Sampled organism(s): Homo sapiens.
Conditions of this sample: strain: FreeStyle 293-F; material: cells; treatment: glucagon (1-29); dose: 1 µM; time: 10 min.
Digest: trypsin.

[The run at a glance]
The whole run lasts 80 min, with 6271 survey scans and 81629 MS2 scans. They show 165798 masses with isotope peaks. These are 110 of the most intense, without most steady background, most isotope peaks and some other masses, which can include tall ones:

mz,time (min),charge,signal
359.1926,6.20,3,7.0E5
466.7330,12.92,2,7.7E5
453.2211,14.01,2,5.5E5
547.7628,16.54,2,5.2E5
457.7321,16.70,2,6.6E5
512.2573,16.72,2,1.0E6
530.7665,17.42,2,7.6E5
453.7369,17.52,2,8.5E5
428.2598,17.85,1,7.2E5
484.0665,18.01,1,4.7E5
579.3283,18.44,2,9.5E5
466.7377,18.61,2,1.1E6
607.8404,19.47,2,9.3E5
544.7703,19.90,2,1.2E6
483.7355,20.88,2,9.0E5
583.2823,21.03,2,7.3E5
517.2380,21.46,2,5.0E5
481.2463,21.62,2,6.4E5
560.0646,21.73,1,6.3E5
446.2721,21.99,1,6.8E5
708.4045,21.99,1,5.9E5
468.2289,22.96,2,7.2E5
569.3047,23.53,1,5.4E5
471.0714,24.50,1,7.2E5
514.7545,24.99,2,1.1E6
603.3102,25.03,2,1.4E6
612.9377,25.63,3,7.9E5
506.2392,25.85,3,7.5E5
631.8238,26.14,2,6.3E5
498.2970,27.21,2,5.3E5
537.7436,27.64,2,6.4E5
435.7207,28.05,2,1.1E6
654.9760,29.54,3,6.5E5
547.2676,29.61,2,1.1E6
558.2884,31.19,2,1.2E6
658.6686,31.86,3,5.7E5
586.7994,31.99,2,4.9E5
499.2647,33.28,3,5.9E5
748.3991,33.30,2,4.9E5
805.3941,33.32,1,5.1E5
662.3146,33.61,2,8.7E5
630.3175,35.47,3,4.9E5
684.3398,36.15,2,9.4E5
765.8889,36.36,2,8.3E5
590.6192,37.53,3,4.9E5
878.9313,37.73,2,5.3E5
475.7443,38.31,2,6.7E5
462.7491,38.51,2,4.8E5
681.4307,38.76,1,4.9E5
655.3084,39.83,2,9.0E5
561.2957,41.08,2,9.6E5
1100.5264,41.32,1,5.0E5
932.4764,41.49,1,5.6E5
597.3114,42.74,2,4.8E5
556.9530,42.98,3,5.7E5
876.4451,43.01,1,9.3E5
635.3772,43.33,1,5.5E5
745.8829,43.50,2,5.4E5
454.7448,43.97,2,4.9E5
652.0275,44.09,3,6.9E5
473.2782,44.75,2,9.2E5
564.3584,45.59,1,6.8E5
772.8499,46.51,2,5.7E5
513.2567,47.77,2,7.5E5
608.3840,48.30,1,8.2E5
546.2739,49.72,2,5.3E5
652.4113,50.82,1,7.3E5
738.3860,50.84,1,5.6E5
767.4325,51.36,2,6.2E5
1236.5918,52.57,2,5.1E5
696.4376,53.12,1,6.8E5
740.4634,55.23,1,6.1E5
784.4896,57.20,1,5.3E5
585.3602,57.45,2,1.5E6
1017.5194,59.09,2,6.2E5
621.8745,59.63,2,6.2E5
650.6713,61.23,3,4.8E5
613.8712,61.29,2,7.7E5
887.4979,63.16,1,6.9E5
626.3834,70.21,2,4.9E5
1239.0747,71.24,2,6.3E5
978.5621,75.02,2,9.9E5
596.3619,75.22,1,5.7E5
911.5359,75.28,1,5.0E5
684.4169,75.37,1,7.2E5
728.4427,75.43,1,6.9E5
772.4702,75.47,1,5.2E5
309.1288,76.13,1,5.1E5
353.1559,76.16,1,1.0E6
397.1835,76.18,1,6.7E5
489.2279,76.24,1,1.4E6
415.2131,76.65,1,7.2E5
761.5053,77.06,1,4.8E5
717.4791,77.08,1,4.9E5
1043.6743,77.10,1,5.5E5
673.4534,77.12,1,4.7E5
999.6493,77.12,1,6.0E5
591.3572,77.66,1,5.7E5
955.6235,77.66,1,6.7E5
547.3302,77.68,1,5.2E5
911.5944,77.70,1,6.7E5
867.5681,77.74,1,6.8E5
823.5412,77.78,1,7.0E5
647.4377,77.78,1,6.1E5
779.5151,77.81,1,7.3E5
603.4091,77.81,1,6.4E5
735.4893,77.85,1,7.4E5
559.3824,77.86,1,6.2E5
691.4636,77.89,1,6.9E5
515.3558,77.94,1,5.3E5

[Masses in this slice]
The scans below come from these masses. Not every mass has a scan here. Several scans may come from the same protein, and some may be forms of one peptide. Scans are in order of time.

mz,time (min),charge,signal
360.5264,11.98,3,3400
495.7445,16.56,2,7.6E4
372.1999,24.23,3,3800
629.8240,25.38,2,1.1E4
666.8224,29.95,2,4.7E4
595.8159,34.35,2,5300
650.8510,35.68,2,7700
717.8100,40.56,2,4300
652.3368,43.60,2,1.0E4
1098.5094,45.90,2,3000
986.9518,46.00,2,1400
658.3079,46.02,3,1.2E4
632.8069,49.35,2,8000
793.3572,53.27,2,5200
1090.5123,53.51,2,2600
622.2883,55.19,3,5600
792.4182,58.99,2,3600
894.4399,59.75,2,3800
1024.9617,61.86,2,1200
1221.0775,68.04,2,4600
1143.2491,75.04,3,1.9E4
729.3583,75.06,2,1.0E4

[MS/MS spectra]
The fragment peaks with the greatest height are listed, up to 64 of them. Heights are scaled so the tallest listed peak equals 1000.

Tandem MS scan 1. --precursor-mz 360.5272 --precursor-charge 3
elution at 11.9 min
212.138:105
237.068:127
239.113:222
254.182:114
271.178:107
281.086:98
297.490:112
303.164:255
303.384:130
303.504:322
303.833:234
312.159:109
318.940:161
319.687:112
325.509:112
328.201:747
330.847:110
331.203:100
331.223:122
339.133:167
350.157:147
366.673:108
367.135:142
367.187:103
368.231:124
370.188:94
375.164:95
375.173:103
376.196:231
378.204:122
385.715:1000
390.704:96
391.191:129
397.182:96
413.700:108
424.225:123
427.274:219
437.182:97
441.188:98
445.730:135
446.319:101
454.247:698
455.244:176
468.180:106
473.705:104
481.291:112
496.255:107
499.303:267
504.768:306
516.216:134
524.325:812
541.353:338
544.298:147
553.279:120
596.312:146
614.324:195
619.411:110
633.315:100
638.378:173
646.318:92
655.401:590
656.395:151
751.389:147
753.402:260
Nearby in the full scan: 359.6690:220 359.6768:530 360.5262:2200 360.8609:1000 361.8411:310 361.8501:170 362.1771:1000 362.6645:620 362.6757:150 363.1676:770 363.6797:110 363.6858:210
Suggested sequence: ATHDNPLRR, probability 0.99
From: Sarcoplasmic/endoplasmic reticulum calcium ATPase 2 (ATP2A2, P16615)
Peak annotations:
- 331.22: y2
- 541.35: y4
- 271.18: y4++
- 655.40: y5
- 328.20: y5++
- 385.72: y6++
- 454.25: y7++
- 303.16: y7+++
- 504.77: y8++
- 427.27: y3-NH3
- 524.33: y4-NH3
- 638.38: y5-NH3
- 319.69: y5-NH3++
- 753.40: y6-NH3
- 445.73: y7-NH3++
- 496.26: y8-NH3++
- 366.67: b7-NH3++
- 239.11: int(TH)
- 367.14: int(HDN)
- 468.18: int(THDN)

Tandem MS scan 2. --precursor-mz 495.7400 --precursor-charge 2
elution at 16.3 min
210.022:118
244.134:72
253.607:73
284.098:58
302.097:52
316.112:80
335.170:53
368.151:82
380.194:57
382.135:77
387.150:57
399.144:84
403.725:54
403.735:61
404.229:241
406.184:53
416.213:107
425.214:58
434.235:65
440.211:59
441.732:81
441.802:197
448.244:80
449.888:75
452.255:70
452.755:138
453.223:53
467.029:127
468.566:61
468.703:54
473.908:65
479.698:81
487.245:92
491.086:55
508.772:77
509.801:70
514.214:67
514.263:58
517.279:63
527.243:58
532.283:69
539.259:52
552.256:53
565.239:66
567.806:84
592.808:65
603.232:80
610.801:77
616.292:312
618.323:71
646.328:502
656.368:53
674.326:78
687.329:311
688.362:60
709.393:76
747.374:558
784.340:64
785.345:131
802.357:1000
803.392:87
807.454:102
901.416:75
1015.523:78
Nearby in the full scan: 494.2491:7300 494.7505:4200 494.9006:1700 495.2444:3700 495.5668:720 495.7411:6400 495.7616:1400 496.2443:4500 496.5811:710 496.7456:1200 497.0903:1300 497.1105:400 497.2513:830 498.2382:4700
Suggested sequence: KATDAEADVA, probability 0.98
From: Tropomyosin alpha-1 chain (TPM1, P09493) (or a close relative)
Peak annotations:
- 416.21: b4
- 487.25: b5
- 616.29: b6
- 687.33: b7
- 802.36: b8
- 901.42: b9
- 784.34: b8-H2O
- 316.11: int(DAE)
- 387.15: int(DAEA)

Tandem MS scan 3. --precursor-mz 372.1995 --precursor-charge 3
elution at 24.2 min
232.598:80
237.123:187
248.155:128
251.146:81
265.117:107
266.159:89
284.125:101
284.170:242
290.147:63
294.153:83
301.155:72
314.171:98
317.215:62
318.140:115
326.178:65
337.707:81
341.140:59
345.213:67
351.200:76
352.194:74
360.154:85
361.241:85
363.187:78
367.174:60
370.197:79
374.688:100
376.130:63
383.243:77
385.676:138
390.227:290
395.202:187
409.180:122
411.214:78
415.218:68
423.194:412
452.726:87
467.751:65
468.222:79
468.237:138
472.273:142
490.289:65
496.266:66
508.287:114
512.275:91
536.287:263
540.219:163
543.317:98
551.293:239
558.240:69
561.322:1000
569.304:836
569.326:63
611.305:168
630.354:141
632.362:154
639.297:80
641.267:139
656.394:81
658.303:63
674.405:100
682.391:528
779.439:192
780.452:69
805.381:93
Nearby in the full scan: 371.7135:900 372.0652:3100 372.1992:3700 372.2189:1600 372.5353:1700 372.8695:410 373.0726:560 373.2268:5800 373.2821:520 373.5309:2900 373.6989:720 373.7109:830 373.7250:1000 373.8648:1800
Suggested sequence: TYAPIGEVHK, probability 0.99
From: Sarcoplasmic/endoplasmic reticulum calcium ATPase 2 (ATP2A2, P16615)
Peak annotations:
- 284.17: y2
- 383.24: y3
- 512.28: y4
- 569.30: y5
- 682.39: y6
- 779.44: y7
- 390.23: y7++
- 265.12: b2
- 266.16: y2-H2O
- 551.29: y5-H2O
- 318.14: b3-H2O
- 237.12: a2

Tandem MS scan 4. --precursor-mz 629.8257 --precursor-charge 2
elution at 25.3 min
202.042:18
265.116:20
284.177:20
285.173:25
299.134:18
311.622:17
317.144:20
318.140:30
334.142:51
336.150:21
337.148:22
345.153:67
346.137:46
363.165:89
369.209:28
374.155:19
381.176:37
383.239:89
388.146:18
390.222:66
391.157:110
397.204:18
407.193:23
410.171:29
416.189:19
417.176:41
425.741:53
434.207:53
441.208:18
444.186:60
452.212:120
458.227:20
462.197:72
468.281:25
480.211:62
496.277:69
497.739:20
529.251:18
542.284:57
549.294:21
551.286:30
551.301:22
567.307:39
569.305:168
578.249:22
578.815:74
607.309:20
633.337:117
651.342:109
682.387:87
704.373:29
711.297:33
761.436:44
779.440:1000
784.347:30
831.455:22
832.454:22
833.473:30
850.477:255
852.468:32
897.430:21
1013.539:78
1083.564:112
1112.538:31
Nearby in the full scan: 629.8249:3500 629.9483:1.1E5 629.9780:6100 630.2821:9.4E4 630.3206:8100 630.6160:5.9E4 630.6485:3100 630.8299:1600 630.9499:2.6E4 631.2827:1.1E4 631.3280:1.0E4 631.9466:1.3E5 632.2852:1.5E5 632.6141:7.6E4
Against scan 3, the neutral mass is about 144.06 Da heavier. Shared peaks include that scan's y3, y5, y6, y7 and y7++.
Suggested sequence: GSTYAPIGEVHK, probability 0.99
From: Sarcoplasmic/endoplasmic reticulum calcium ATPase 2 (ATP2A2, P16615)
Peak annotations:
- 383.24: y3
- 569.31: y5
- 682.39: y6
- 779.44: y7
- 390.22: y7++
- 850.48: y8
- 425.74: y8++
- 1013.54: y9
- 480.21: b5
- 1112.54: b11
- 551.29: y5-H2O
- 761.44: y7-H2O
- 391.16: b4-H2O
- 462.20: b5-H2O
- 452.21: a5
- 265.12: int(TY)
- 496.28: int(PIGEV)
- 633.34: int(PIGEVH)

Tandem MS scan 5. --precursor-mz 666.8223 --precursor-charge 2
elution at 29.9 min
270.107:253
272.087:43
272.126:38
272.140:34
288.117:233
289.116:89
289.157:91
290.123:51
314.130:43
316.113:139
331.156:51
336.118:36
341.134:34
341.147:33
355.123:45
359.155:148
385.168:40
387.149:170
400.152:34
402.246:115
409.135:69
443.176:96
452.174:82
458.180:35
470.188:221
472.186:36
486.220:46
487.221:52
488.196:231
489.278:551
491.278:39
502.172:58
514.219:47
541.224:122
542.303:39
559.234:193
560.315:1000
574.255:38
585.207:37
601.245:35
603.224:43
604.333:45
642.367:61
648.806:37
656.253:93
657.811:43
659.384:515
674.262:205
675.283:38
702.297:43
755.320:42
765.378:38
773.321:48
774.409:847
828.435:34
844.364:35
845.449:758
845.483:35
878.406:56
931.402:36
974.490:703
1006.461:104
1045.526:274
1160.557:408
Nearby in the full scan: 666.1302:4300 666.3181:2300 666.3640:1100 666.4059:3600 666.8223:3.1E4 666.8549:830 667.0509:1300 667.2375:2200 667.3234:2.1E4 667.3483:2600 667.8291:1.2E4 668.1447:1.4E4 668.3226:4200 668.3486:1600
Suggested sequence: ATDAEADVASLNR, probability 0.99
From: Tropomyosin alpha-1 chain (TPM1, P09493) (or a close relative)
Peak annotations:
- 289.16: y2
- 402.25: y3
- 489.28: y4
- 560.32: y5
- 659.38: y6
- 774.41: y7
- 845.45: y8
- 974.49: y9
- 1045.53: y10
- 1160.56: y11
- 288.12: b3
- 359.16: b4
- 488.20: b5
- 559.23: b6
- 674.26: b7
- 773.32: b8
- 844.36: b9
- 931.40: b10
- 272.14: y2-NH3
- 542.30: y5-H2O
- 270.11: b3-H2O
- 341.15: b4-H2O
- 470.19: b5-H2O
- 541.22: b6-H2O
- 656.25: b7-H2O
- 755.32: b8-H2O
- 657.81: precursor-H2O++
- 272.13: int(AEA)
- 316.11: int(DAE)
- 387.15: int(DAEA)

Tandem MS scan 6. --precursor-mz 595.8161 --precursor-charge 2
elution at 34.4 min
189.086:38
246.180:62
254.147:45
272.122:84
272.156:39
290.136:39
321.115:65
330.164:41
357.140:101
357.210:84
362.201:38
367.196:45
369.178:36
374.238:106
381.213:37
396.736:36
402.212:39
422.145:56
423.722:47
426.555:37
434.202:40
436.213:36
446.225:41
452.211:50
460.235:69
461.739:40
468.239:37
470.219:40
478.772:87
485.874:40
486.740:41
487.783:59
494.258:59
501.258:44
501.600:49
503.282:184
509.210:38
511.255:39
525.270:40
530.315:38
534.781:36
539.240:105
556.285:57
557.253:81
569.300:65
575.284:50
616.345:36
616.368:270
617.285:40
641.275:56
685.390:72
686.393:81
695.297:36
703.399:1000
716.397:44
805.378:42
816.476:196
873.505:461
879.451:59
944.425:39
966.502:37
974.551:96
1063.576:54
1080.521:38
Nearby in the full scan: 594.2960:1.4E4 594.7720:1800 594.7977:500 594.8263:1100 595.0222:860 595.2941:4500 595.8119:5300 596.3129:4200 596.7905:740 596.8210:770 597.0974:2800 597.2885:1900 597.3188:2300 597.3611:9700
Suggested sequence: ESTGLSLEQVK, probability 0.99
From: Sarcoplasmic/endoplasmic reticulum calcium ATPase 2 (ATP2A2, P16615)
Peak annotations:
- 246.18: y2
- 374.24: y3
- 503.28: y4
- 616.37: y5
- 703.40: y6
- 816.48: y7
- 873.51: y8
- 974.55: y9
- 487.78: y9++
- 357.21: y3-NH3
- 685.39: y6-H2O
- 478.77: y9-H2O++
- 357.14: b4-H2O
- 470.22: b5-H2O
- 557.25: b6-H2O
- 189.09: a2
- 290.14: a3
- 330.16: int(SLE)

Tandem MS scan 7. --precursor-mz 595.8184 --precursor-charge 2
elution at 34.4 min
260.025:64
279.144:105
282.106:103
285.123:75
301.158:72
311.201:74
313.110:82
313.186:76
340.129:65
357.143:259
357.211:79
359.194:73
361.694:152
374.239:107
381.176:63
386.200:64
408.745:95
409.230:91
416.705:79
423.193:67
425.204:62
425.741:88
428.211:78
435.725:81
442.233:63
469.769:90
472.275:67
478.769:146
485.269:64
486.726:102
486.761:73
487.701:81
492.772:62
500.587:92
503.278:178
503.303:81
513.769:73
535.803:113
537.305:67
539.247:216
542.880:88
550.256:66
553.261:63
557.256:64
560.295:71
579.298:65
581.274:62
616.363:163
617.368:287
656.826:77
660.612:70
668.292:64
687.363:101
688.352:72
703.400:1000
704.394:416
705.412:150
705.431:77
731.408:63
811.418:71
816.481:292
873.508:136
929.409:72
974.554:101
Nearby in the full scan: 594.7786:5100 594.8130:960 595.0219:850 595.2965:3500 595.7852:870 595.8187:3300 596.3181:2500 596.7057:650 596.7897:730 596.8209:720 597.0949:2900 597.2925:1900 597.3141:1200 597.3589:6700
Same precursor as scan 6 and at about the same time. The peaks in common include that scan's y3, y4, y5, y6, y7, y8 and y9.
Suggested sequence: ESTGLSLEQVK, probability 0.99
From: Sarcoplasmic/endoplasmic reticulum calcium ATPase 2 (ATP2A2, P16615)
Peak annotations:
- 374.24: y3
- 503.28: y4
- 616.36: y5
- 703.40: y6
- 816.48: y7
- 408.75: y7++
- 873.51: y8
- 974.55: y9
- 688.35: b7
- 357.21: y3-NH3
- 485.27: y4-H2O
- 478.77: y9-H2O++
- 357.14: b4-H2O
- 557.26: b6-H2O
- 359.19: int(STGL)

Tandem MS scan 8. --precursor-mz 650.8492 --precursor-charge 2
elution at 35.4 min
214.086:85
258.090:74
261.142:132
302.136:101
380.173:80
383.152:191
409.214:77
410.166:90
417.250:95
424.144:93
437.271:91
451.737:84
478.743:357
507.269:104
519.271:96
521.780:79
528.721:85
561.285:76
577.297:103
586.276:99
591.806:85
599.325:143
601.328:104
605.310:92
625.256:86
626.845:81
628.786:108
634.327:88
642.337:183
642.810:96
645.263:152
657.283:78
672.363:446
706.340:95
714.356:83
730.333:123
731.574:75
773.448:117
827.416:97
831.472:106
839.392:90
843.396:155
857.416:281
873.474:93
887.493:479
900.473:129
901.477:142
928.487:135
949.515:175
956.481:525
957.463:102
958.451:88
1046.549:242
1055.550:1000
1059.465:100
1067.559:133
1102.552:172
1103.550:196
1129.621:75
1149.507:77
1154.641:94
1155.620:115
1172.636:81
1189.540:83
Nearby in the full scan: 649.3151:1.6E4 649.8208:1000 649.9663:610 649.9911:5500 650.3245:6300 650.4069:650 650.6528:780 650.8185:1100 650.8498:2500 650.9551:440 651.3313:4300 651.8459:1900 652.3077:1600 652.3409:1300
Suggested sequence: VVSQYHELVVQ, probability 0.99
From: MICOS complex subunit MIC60 (IMMT, Q16891)
Peak annotations:
- 1102.55: y9
- 577.30: b5
- 714.36: b6
- 843.40: b7
- 956.48: b8
- 478.74: b8++
- 1055.55: b9
- 519.27: b9-H2O++
- 928.49: a8
- 642.34: precursor-NH3++
- 1103.55: y9 iso1

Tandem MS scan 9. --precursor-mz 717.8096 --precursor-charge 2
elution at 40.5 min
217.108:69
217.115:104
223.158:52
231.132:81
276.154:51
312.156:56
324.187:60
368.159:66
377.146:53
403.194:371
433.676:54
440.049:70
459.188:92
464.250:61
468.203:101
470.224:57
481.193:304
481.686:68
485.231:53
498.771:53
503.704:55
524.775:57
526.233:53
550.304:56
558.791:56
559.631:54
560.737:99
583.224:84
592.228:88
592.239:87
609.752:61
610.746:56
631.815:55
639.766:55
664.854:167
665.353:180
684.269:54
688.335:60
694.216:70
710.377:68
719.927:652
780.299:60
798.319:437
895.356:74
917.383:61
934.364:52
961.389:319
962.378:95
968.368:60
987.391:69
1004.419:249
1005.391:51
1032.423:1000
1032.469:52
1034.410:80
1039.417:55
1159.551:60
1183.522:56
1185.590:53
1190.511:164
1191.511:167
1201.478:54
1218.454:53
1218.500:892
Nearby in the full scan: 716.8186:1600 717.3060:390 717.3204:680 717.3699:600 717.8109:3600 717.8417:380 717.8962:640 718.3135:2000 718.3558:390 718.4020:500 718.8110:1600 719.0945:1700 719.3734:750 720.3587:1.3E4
Suggested sequence: HLC(cam)GDTNYAWPT, probability 0.99
From: Propionyl-CoA carboxylase beta chain, mitochondrial (PCCB, P05166)
Peak annotations:
- 217.12: y2
- 403.19: y3
- 468.20: b4
- 583.22: b5
- 684.27: b6
- 798.32: b7
- 961.39: b8
- 481.19: b8++
- 1032.42: b9
- 1218.50: b10
- 609.75: b10++
- 780.30: b7-H2O
- 1201.48: b10-NH3
- 223.16: a2
- 1004.42: a9

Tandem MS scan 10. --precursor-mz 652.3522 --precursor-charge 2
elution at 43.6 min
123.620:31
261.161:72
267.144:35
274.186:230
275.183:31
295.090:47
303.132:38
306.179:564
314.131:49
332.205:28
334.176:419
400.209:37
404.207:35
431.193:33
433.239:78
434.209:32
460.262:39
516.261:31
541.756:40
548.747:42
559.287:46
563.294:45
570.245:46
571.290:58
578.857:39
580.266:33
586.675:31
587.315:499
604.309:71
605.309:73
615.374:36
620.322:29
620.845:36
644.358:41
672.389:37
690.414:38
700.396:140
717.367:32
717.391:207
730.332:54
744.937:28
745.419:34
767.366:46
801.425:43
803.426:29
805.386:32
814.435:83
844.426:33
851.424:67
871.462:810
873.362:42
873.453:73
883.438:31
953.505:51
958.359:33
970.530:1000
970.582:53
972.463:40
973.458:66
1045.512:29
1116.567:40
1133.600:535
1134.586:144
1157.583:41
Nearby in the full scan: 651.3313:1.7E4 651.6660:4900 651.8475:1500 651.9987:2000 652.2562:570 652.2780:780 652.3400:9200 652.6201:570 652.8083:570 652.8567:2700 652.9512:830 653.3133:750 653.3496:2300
Suggested sequence: (cam)-IYVGNLPTDVR, probability 0.80
From: Serine/arginine-rich splicing factor 9 (SRSF9, Q13242), if the peptide is right
Peak annotations:
- 274.19: y2
- 587.32: y5
- 700.40: y6
- 871.46: y8
- 970.53: y9
- 1133.60: y10
- 334.18: b2
- 433.24: b3
- 604.31: b5
- 717.39: b6
- 814.44: b7
- 953.51: y9-NH3
- 1116.57: y10-NH3
- 306.18: a2

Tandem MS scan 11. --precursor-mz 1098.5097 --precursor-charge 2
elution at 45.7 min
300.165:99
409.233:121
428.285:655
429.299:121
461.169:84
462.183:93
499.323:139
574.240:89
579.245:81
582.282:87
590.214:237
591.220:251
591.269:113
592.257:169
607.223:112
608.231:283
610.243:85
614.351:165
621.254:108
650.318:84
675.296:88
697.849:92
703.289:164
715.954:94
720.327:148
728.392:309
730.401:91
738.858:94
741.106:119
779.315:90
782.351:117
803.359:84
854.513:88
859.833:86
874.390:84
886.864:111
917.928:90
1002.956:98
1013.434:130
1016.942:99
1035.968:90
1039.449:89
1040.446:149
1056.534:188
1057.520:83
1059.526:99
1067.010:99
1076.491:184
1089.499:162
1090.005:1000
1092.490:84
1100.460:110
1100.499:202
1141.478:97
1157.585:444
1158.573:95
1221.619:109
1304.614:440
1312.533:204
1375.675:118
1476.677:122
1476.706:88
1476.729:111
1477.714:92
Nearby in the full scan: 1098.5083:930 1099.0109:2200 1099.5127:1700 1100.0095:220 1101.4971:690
Suggested sequence: QSFDEITAM(ox)TGDGVNDAPALK, probability 0.99
From: Sarcoplasmic/endoplasmic reticulum calcium ATPase 2 (ATP2A2, P16615)
Peak annotations:
- 428.29: y4
- 499.32: y5
- 614.35: y6
- 728.39: y7
- 1056.53: y11
- 1157.59: y12
- 1304.61: y13
- 1375.68: y14
- 1476.71: y15
- 738.86: y15++
- 720.33: b6
- 1039.45: b9
- 1312.53: b12
- 461.17: b4-NH3
- 590.21: b5-NH3
- 703.29: b6-NH3
- 803.36: b7-H2O
- 874.39: b8-H2O
- 1076.49: b10-CH4SO
- 1089.50: precursor-H2O++
- 1090.01: precursor-NH3++
- 1477.71: y15 iso1

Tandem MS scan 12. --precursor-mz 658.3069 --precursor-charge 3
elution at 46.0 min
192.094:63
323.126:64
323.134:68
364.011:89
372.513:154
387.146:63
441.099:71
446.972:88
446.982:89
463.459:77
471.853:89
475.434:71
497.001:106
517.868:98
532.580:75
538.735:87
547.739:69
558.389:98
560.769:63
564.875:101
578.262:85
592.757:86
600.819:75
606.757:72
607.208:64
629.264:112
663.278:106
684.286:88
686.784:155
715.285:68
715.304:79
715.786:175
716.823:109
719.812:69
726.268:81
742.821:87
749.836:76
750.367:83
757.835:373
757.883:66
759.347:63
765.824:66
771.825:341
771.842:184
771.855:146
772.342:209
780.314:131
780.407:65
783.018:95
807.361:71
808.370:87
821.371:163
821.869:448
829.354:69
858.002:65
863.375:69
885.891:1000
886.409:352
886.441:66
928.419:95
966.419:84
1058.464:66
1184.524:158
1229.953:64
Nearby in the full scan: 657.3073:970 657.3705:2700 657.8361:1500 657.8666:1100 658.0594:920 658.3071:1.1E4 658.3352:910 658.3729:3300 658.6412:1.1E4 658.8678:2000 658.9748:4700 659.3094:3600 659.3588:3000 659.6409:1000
Suggested sequence: DDKPVNC(cam)HQYDGLVELA, probability 0.99
From: Sarcoplasmic/endoplasmic reticulum calcium ATPase 2 (ATP2A2, P16615)
Peak annotations:
- 759.35: y13++
- 829.35: b7
- 966.42: b8
- 547.74: b9++
- 629.26: b10++
- 686.78: b11++
- 715.29: b12++
- 771.84: b13++
- 821.37: b14++
- 885.89: b15++
- 538.74: b9-H2O++
- 772.34: b13++ iso1

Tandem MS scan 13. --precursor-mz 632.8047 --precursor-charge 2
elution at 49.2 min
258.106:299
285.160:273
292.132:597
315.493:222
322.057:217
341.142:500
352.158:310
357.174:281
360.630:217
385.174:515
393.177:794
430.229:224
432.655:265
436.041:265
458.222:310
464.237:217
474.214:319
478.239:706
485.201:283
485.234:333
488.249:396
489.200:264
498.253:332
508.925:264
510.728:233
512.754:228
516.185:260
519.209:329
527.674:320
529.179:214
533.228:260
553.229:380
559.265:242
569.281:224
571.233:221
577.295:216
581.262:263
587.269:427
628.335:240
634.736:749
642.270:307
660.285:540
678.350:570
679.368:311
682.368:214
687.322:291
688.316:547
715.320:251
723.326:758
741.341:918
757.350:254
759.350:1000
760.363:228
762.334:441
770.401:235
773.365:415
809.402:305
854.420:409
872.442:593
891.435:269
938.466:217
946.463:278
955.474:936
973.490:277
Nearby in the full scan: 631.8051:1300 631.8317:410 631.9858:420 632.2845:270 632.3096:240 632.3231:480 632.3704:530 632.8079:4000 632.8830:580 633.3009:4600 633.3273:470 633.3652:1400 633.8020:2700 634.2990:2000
Suggested sequence: VGEATETALTC(cam)L, probability 0.99
From: Sarcoplasmic/endoplasmic reticulum calcium ATPase 2 (ATP2A2, P16615) (or a close relative)
Peak annotations:
- 292.13: y2
- 393.18: y3
- 577.30: y5
- 678.35: y6
- 357.17: b4
- 458.22: b5
- 587.27: b6
- 688.32: b7
- 759.35: b8
- 872.44: b9
- 973.49: b10
- 488.25: y4-H2O
- 741.34: b8-H2O
- 854.42: b9-H2O
- 955.47: b10-H2O
- 430.23: a5
- 258.11: int(GEA)

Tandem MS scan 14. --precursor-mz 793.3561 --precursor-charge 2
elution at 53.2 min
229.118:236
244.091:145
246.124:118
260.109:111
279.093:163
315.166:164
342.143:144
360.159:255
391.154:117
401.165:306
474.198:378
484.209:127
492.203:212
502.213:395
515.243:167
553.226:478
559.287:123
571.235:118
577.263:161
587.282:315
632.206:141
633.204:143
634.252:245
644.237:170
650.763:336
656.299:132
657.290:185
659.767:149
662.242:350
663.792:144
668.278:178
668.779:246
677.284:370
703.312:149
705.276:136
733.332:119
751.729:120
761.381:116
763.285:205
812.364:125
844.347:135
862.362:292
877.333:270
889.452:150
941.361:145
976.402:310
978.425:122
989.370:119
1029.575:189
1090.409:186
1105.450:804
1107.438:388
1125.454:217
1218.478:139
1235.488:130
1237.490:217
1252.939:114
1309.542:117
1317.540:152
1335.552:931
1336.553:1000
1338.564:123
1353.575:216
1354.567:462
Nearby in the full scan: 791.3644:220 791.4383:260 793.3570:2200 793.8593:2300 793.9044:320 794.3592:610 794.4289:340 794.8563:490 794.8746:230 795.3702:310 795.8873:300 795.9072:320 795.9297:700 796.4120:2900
Suggested sequence: VEGDTC(cam)SLNEFTIT, probability 0.99
From: Sarcoplasmic/endoplasmic reticulum calcium ATPase 2 (ATP2A2, P16615)
Peak annotations:
- 229.12: b2
- 401.17: b4
- 502.21: b5
- 662.24: b6
- 862.36: b8
- 976.40: b9
- 1105.45: b10
- 1353.58: b12
- 484.21: b5-H2O
- 644.24: b6-H2O
- 844.35: b8-H2O
- 1235.49: b11-NH3
- 1335.55: b12-H2O
- 1336.55: b12-NH3
- 634.25: a6
- 315.17: int(SLN)

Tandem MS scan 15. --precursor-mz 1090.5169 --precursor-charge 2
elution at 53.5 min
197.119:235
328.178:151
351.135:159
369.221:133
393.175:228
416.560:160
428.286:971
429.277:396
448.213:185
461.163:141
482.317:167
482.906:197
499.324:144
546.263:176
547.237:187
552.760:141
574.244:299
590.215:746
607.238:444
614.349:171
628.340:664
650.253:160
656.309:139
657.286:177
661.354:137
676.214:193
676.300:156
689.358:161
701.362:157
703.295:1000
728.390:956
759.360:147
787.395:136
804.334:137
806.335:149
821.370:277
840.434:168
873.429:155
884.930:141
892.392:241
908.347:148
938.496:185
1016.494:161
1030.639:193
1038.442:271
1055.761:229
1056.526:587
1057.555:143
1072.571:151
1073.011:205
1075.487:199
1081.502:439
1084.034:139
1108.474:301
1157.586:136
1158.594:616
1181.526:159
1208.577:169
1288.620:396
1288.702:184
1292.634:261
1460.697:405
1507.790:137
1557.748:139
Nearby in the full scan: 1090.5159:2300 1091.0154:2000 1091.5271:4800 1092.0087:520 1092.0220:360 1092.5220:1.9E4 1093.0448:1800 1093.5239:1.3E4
Against scan 11, this peptide measures about 15.99 Da lighter. Shared peaks include scan 11's y4, y5, y6, y7, y11 and y12. Shifted by that mass: that scan's y13 to 1288.62, y15 to 1460.70.
Suggested sequence: QSFDEITAMTGDGVNDAPALK, probability 0.99
From: Sarcoplasmic/endoplasmic reticulum calcium ATPase 2 (ATP2A2, P16615)
Peak annotations:
- 428.29: y4
- 499.32: y5
- 614.35: y6
- 728.39: y7
- 1056.53: y11
- 1157.59: y12
- 1288.62: y13
- 1460.70: y15
- 787.40: y16++
- 607.24: b5
- 821.37: b7
- 892.39: b8
- 1181.53: b11
- 461.16: b4-NH3
- 590.22: b5-NH3
- 703.30: b6-NH3
- 804.33: b7-NH3
- 1081.50: precursor-H2O++

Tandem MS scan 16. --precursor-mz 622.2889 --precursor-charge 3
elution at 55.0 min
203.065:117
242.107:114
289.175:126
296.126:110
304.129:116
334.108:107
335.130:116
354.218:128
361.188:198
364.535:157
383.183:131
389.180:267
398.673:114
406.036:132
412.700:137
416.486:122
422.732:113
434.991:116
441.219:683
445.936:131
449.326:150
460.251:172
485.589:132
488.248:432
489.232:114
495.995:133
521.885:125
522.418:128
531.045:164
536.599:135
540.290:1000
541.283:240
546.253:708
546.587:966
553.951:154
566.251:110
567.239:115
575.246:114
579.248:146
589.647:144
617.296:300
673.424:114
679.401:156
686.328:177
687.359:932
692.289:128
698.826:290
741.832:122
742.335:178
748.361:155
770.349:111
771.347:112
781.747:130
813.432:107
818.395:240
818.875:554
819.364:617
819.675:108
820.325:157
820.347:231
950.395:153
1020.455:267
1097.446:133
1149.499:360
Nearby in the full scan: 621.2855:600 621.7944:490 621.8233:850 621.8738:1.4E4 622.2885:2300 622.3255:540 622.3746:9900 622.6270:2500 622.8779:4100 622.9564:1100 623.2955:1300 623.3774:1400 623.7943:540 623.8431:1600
Suggested sequence: LDPGSFVESDMFVEHR, probability 0.99
From: Propionyl-CoA carboxylase beta chain, mitochondrial (PCCB, P05166)
Peak annotations:
- 441.22: y3
- 540.29: y4
- 687.36: y5
- 818.40: y6
- 1020.46: y8
- 1149.50: y9
- 575.25: y9++
- 741.83: y12++
- 770.35: y13++
- 818.88: y14++
- 546.25: y14+++
- 617.30: b6
- 566.25: y9-H2O++
- 334.11: int(SDM)
- 389.18: int(PGSF)
- 488.25: int(PGSFV)
- 546.59: y14+++ iso1
- 742.34: y12++ iso1

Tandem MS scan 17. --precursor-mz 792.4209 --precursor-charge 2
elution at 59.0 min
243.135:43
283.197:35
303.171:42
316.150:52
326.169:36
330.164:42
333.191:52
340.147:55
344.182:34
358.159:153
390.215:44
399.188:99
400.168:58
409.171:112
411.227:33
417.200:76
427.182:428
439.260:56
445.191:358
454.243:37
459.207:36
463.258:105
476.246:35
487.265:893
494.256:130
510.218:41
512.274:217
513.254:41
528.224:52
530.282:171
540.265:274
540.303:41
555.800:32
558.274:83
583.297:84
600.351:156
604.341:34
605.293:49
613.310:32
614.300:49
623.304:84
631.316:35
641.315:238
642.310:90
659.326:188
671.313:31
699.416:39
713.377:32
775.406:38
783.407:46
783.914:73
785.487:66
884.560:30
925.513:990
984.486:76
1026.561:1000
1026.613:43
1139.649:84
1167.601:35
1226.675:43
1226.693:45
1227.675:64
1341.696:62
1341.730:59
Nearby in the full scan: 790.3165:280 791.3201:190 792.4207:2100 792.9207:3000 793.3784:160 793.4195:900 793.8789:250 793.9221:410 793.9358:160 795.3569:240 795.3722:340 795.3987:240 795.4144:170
Suggested sequence: ELDSITPEVLPGWK, probability 0.99
From: MICOS complex subunit MIC60 (IMMT, Q16891)
Peak annotations:
- 333.19: y2
- 390.22: y3
- 487.27: y4
- 600.35: y5
- 699.42: y6
- 925.51: y8
- 463.26: y8++
- 1026.56: y9
- 1139.65: y10
- 1226.68: y11
- 1341.70: y12
- 243.14: b2
- 358.16: b3
- 445.19: b4
- 558.27: b5
- 659.33: b6
- 984.49: b9
- 340.15: b3-H2O
- 427.18: b4-H2O
- 540.27: b5-H2O
- 641.32: b6-H2O
- 330.16: a3
- 417.20: a4
- 530.28: a5
- 783.41: precursor-H2O++
- 783.91: precursor-NH3++
- 316.15: int(LDS)
- 326.17: int(PEV)
- 454.24: int(LPGW)
- 1227.68: y11 iso1

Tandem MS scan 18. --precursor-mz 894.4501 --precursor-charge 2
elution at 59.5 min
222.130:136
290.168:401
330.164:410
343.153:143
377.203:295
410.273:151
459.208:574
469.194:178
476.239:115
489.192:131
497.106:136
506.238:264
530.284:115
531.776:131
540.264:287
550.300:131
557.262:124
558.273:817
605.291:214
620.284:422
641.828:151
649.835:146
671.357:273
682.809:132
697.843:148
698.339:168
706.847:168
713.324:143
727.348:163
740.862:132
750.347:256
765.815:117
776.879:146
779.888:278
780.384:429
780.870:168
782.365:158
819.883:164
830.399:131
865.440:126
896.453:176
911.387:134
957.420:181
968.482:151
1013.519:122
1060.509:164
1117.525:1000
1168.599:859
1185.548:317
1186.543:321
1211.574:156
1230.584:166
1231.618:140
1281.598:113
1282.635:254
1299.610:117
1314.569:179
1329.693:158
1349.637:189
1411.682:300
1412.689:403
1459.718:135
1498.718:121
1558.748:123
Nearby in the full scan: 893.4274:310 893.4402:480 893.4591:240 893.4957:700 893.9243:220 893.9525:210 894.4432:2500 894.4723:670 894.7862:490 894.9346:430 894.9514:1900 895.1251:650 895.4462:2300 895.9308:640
Suggested sequence: TVEEVLGHFGVNESTGL, probability 0.99
From: Sarcoplasmic/endoplasmic reticulum calcium ATPase 2 (ATP2A2, P16615)
Peak annotations:
- 290.17: y3
- 377.20: y4
- 506.24: y5
- 620.28: y6
- 1060.51: y10
- 1117.53: y11
- 1329.69: y13
- 330.16: b3
- 459.21: b4
- 558.27: b5
- 671.36: b6
- 865.44: b8
- 1168.60: b11
- 1282.64: b12
- 641.83: b12++
- 1411.68: b13
- 1498.72: b14
- 540.26: b5-H2O
- 697.84: b13-NH3++
- 740.86: b14-H2O++
- 819.88: b16-H2O++
- 530.28: a5
- 698.34: b13-NH3++ iso1
- 1412.69: b13 iso1

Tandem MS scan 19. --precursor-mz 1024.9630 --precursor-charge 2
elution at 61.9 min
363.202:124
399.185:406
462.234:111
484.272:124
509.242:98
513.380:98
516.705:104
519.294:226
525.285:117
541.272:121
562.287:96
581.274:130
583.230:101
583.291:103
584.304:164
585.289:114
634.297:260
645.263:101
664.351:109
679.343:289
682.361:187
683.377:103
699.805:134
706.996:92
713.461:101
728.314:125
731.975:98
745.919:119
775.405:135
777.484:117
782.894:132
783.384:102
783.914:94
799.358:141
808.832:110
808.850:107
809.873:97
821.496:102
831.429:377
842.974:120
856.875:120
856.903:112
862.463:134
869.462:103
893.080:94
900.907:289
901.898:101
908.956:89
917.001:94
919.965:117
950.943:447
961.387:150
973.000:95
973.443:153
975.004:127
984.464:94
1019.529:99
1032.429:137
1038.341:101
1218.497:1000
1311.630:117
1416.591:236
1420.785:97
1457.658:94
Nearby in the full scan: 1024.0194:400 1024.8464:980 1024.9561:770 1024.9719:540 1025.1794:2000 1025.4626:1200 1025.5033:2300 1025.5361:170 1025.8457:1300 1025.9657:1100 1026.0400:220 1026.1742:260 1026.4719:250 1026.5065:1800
Relative to scan 9, this peptide measures about 614.31 Da heavier. Recurring here: scan 9's b5, b8, b9 and b10. Moved by the same mass: scan 9's y2 to 831.43 (y8 here).
Suggested sequence: HLC(cam)GDTNYAWPTAEIAVM, probability 0.90
From: Propionyl-CoA carboxylase beta chain, mitochondrial (PCCB, P05166)
Peak annotations:
- 562.29: y5
- 831.43: y8
- 583.23: b5
- 961.39: b8
- 1032.43: b9
- 516.71: b9++
- 1218.50: b10
- 1416.59: b12
- 808.85: b14++
- 900.91: b16++
- 699.81: b12-H2O++
- 856.88: b15-NH3++
- 399.19: int(PTAE)

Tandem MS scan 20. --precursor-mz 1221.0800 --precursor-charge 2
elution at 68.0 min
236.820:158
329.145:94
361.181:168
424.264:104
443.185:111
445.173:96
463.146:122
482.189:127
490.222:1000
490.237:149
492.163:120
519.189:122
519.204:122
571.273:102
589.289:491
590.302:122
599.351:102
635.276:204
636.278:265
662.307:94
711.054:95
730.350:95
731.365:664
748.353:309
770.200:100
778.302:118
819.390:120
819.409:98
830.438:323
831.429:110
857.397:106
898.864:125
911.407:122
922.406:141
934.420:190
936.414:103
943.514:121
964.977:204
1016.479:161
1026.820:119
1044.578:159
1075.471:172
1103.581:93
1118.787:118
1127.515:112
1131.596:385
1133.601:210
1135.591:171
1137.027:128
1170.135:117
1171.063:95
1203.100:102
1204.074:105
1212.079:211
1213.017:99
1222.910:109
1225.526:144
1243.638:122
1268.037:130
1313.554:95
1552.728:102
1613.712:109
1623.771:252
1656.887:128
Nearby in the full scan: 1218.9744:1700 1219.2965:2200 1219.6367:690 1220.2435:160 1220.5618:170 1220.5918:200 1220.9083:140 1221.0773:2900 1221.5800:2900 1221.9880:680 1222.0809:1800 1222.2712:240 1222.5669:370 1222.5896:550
Suggested sequence: TASEM(ox)VLADDNFSTIVAAVEEGR, probability 0.99
From: Sarcoplasmic/endoplasmic reticulum calcium ATPase 2 (ATP2A2, P16615) (or a close relative)
Peak annotations:
- 361.18: y3
- 490.22: y4
- 589.29: y5
- 731.37: y7
- 830.44: y8
- 943.51: y9
- 1044.58: y10
- 1131.60: y11
- 635.28: b6
- 748.35: b7
- 819.39: b8
- 934.42: b9
- 571.27: y5-H2O
- 730.35: b7-H2O
- 1212.08: precursor-H2O++

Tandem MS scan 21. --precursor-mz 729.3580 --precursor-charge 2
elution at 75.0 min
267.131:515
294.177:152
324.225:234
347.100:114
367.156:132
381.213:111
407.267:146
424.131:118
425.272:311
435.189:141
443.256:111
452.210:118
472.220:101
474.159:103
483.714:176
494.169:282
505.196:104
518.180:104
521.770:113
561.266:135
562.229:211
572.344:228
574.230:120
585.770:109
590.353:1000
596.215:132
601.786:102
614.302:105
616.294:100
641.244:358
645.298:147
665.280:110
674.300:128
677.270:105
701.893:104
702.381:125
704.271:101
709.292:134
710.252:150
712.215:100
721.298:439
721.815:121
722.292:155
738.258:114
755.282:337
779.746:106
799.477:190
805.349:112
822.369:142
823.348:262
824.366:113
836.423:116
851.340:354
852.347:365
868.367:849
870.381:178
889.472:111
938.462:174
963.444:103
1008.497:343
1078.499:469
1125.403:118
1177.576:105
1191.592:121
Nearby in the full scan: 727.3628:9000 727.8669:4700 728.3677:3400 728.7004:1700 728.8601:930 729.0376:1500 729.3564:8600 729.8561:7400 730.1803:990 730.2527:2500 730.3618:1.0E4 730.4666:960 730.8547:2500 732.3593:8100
Suggested sequence: FC(cam)DAFNIPLITF, probability 0.99
From: Propionyl-CoA carboxylase beta chain, mitochondrial (PCCB, P05166)
Peak annotations:
- 267.13: y2
- 590.35: y5
- 494.17: b4
- 641.24: b5
- 755.28: b6
- 868.37: b7
- 1078.50: b9
- 1191.59: b10
- 572.34: y5-H2O
- 799.48: y7-H2O
- 738.26: b6-NH3
- 851.34: b7-NH3
- 324.23: int(IPL)
- 347.10: int(C(cam)DA)
- 425.27: int(PLIT)
- 852.35: b7-NH3 iso1

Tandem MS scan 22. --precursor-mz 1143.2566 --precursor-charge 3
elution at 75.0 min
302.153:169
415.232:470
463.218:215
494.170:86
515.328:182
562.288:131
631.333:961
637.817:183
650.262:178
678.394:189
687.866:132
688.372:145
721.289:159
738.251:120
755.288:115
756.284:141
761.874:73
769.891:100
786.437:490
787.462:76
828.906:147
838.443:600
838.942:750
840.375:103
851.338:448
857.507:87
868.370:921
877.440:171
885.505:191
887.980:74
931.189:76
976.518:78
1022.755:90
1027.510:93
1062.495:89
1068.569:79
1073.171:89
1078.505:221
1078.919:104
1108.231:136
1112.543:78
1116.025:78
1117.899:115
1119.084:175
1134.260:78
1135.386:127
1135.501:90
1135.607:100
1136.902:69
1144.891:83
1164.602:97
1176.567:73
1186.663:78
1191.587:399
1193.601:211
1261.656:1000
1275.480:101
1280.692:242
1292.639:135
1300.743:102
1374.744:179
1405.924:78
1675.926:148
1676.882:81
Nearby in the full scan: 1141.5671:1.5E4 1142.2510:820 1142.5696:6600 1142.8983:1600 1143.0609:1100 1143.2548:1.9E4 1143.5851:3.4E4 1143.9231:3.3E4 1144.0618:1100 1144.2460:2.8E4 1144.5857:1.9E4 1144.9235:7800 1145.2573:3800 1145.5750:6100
Against scan 21, the neutral mass is about 1970.05 Da heavier. The two peak together, so the shorter may have broken off the longer in the ion source. Shared peaks include scan 21's b4, b6, b7, b9 and b10.
Suggested sequence: FC(cam)DAFNIPLITFVDVPGFLPGTAQEYGGIIR, probability 0.90
From: Propionyl-CoA carboxylase beta chain, mitochondrial (PCCB, P05166)
Peak annotations:
- 515.33: y5
- 678.39: y6
- 1164.60: y11
- 1261.66: y12
- 631.33: y12++
- 1374.74: y13
- 687.87: y13++
- 838.44: y16++
- 887.98: y17++
- 1068.57: y20++
- 1119.08: y21++
- 1280.69: y24++
- 494.17: b4
- 755.29: b6
- 868.37: b7
- 1078.51: b9
- 1191.59: b10
- 1292.64: b11
- 738.25: b6-NH3
- 851.34: b7-NH3
- 840.38: a7
- 302.15: int(PGF)
- 415.23: int(PGFL)
- 463.22: int(TFVD)
- 688.37: y13++ iso1
- 838.94: y16++ iso1

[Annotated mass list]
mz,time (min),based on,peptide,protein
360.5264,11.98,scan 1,ATHDNPLRR,ATP2A2
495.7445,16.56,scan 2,KATDAEADVA,TPM1 (or a close relative)
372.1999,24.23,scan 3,TYAPIGEVHK,ATP2A2
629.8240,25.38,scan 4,GSTYAPIGEVHK,ATP2A2
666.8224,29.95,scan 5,ATDAEADVASLNR,TPM1 (or a close relative)
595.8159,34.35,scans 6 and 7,ESTGLSLEQVK,ATP2A2
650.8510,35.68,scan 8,VVSQYHELVVQ,IMMT
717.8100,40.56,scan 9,HLC(cam)GDTNYAWPT,PCCB
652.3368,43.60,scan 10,(cam)-IYVGNLPTDVR (uncertain),"SRSF9, if the peptide is right"
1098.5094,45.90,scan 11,QSFDEITAM(ox)TGDGVNDAPALK,ATP2A2
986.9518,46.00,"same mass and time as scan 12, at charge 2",DDKPVNC(cam)HQYDGLVELA,ATP2A2
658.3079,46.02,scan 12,DDKPVNC(cam)HQYDGLVELA,ATP2A2
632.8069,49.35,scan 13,VGEATETALTC(cam)L,ATP2A2 (or a close relative)
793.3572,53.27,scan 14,VEGDTC(cam)SLNEFTIT,ATP2A2
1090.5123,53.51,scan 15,QSFDEITAMTGDGVNDAPALK,ATP2A2
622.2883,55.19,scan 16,LDPGSFVESDMFVEHR,PCCB
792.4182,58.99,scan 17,ELDSITPEVLPGWK,IMMT
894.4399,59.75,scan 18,TVEEVLGHFGVNESTGL,ATP2A2
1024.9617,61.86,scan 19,HLC(cam)GDTNYAWPTAEIAVM,PCCB
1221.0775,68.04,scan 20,TASEM(ox)VLADDNFSTIVAAVEEGR,ATP2A2 (or a close relative)
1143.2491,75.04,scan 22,FC(cam)DAFNIPLITFVDVPGFLPGTAQEYGGIIR,PCCB
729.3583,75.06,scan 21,FC(cam)DAFNIPLITF,PCCB

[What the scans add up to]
- Scans 1, 3, 4, 6, 7, 11, 12, 13, 14, 15, 18 and 20: 10 peptides of Sarcoplasmic/endoplasmic reticulum calcium ATPase 2 (ATP2A2, P16615). These scans cover residues 8-30, 372-414, 437-448, 564-572, 691-711 and 728-750 of its 1042 residues. 2 of the peptides could also come from a close relative.
- Scans 2 and 5: 2 peptides of Tropomyosin alpha-1 chain (TPM1, P09493). These scans cover residues 77-90 of its 284 residues. Each could also come from a close relative.
- Scans 8 and 17: 2 peptides of MICOS complex subunit MIC60 (IMMT, Q16891). These scans cover residues 354-364 and 372-385 of its 758 residues.
- Scans 9, 16, 19, 21 and 22: 5 peptides of Propionyl-CoA carboxylase beta chain, mitochondrial (PCCB, P05166). These scans cover residues 74-89, 380-410 and 446-463 of its 539 residues.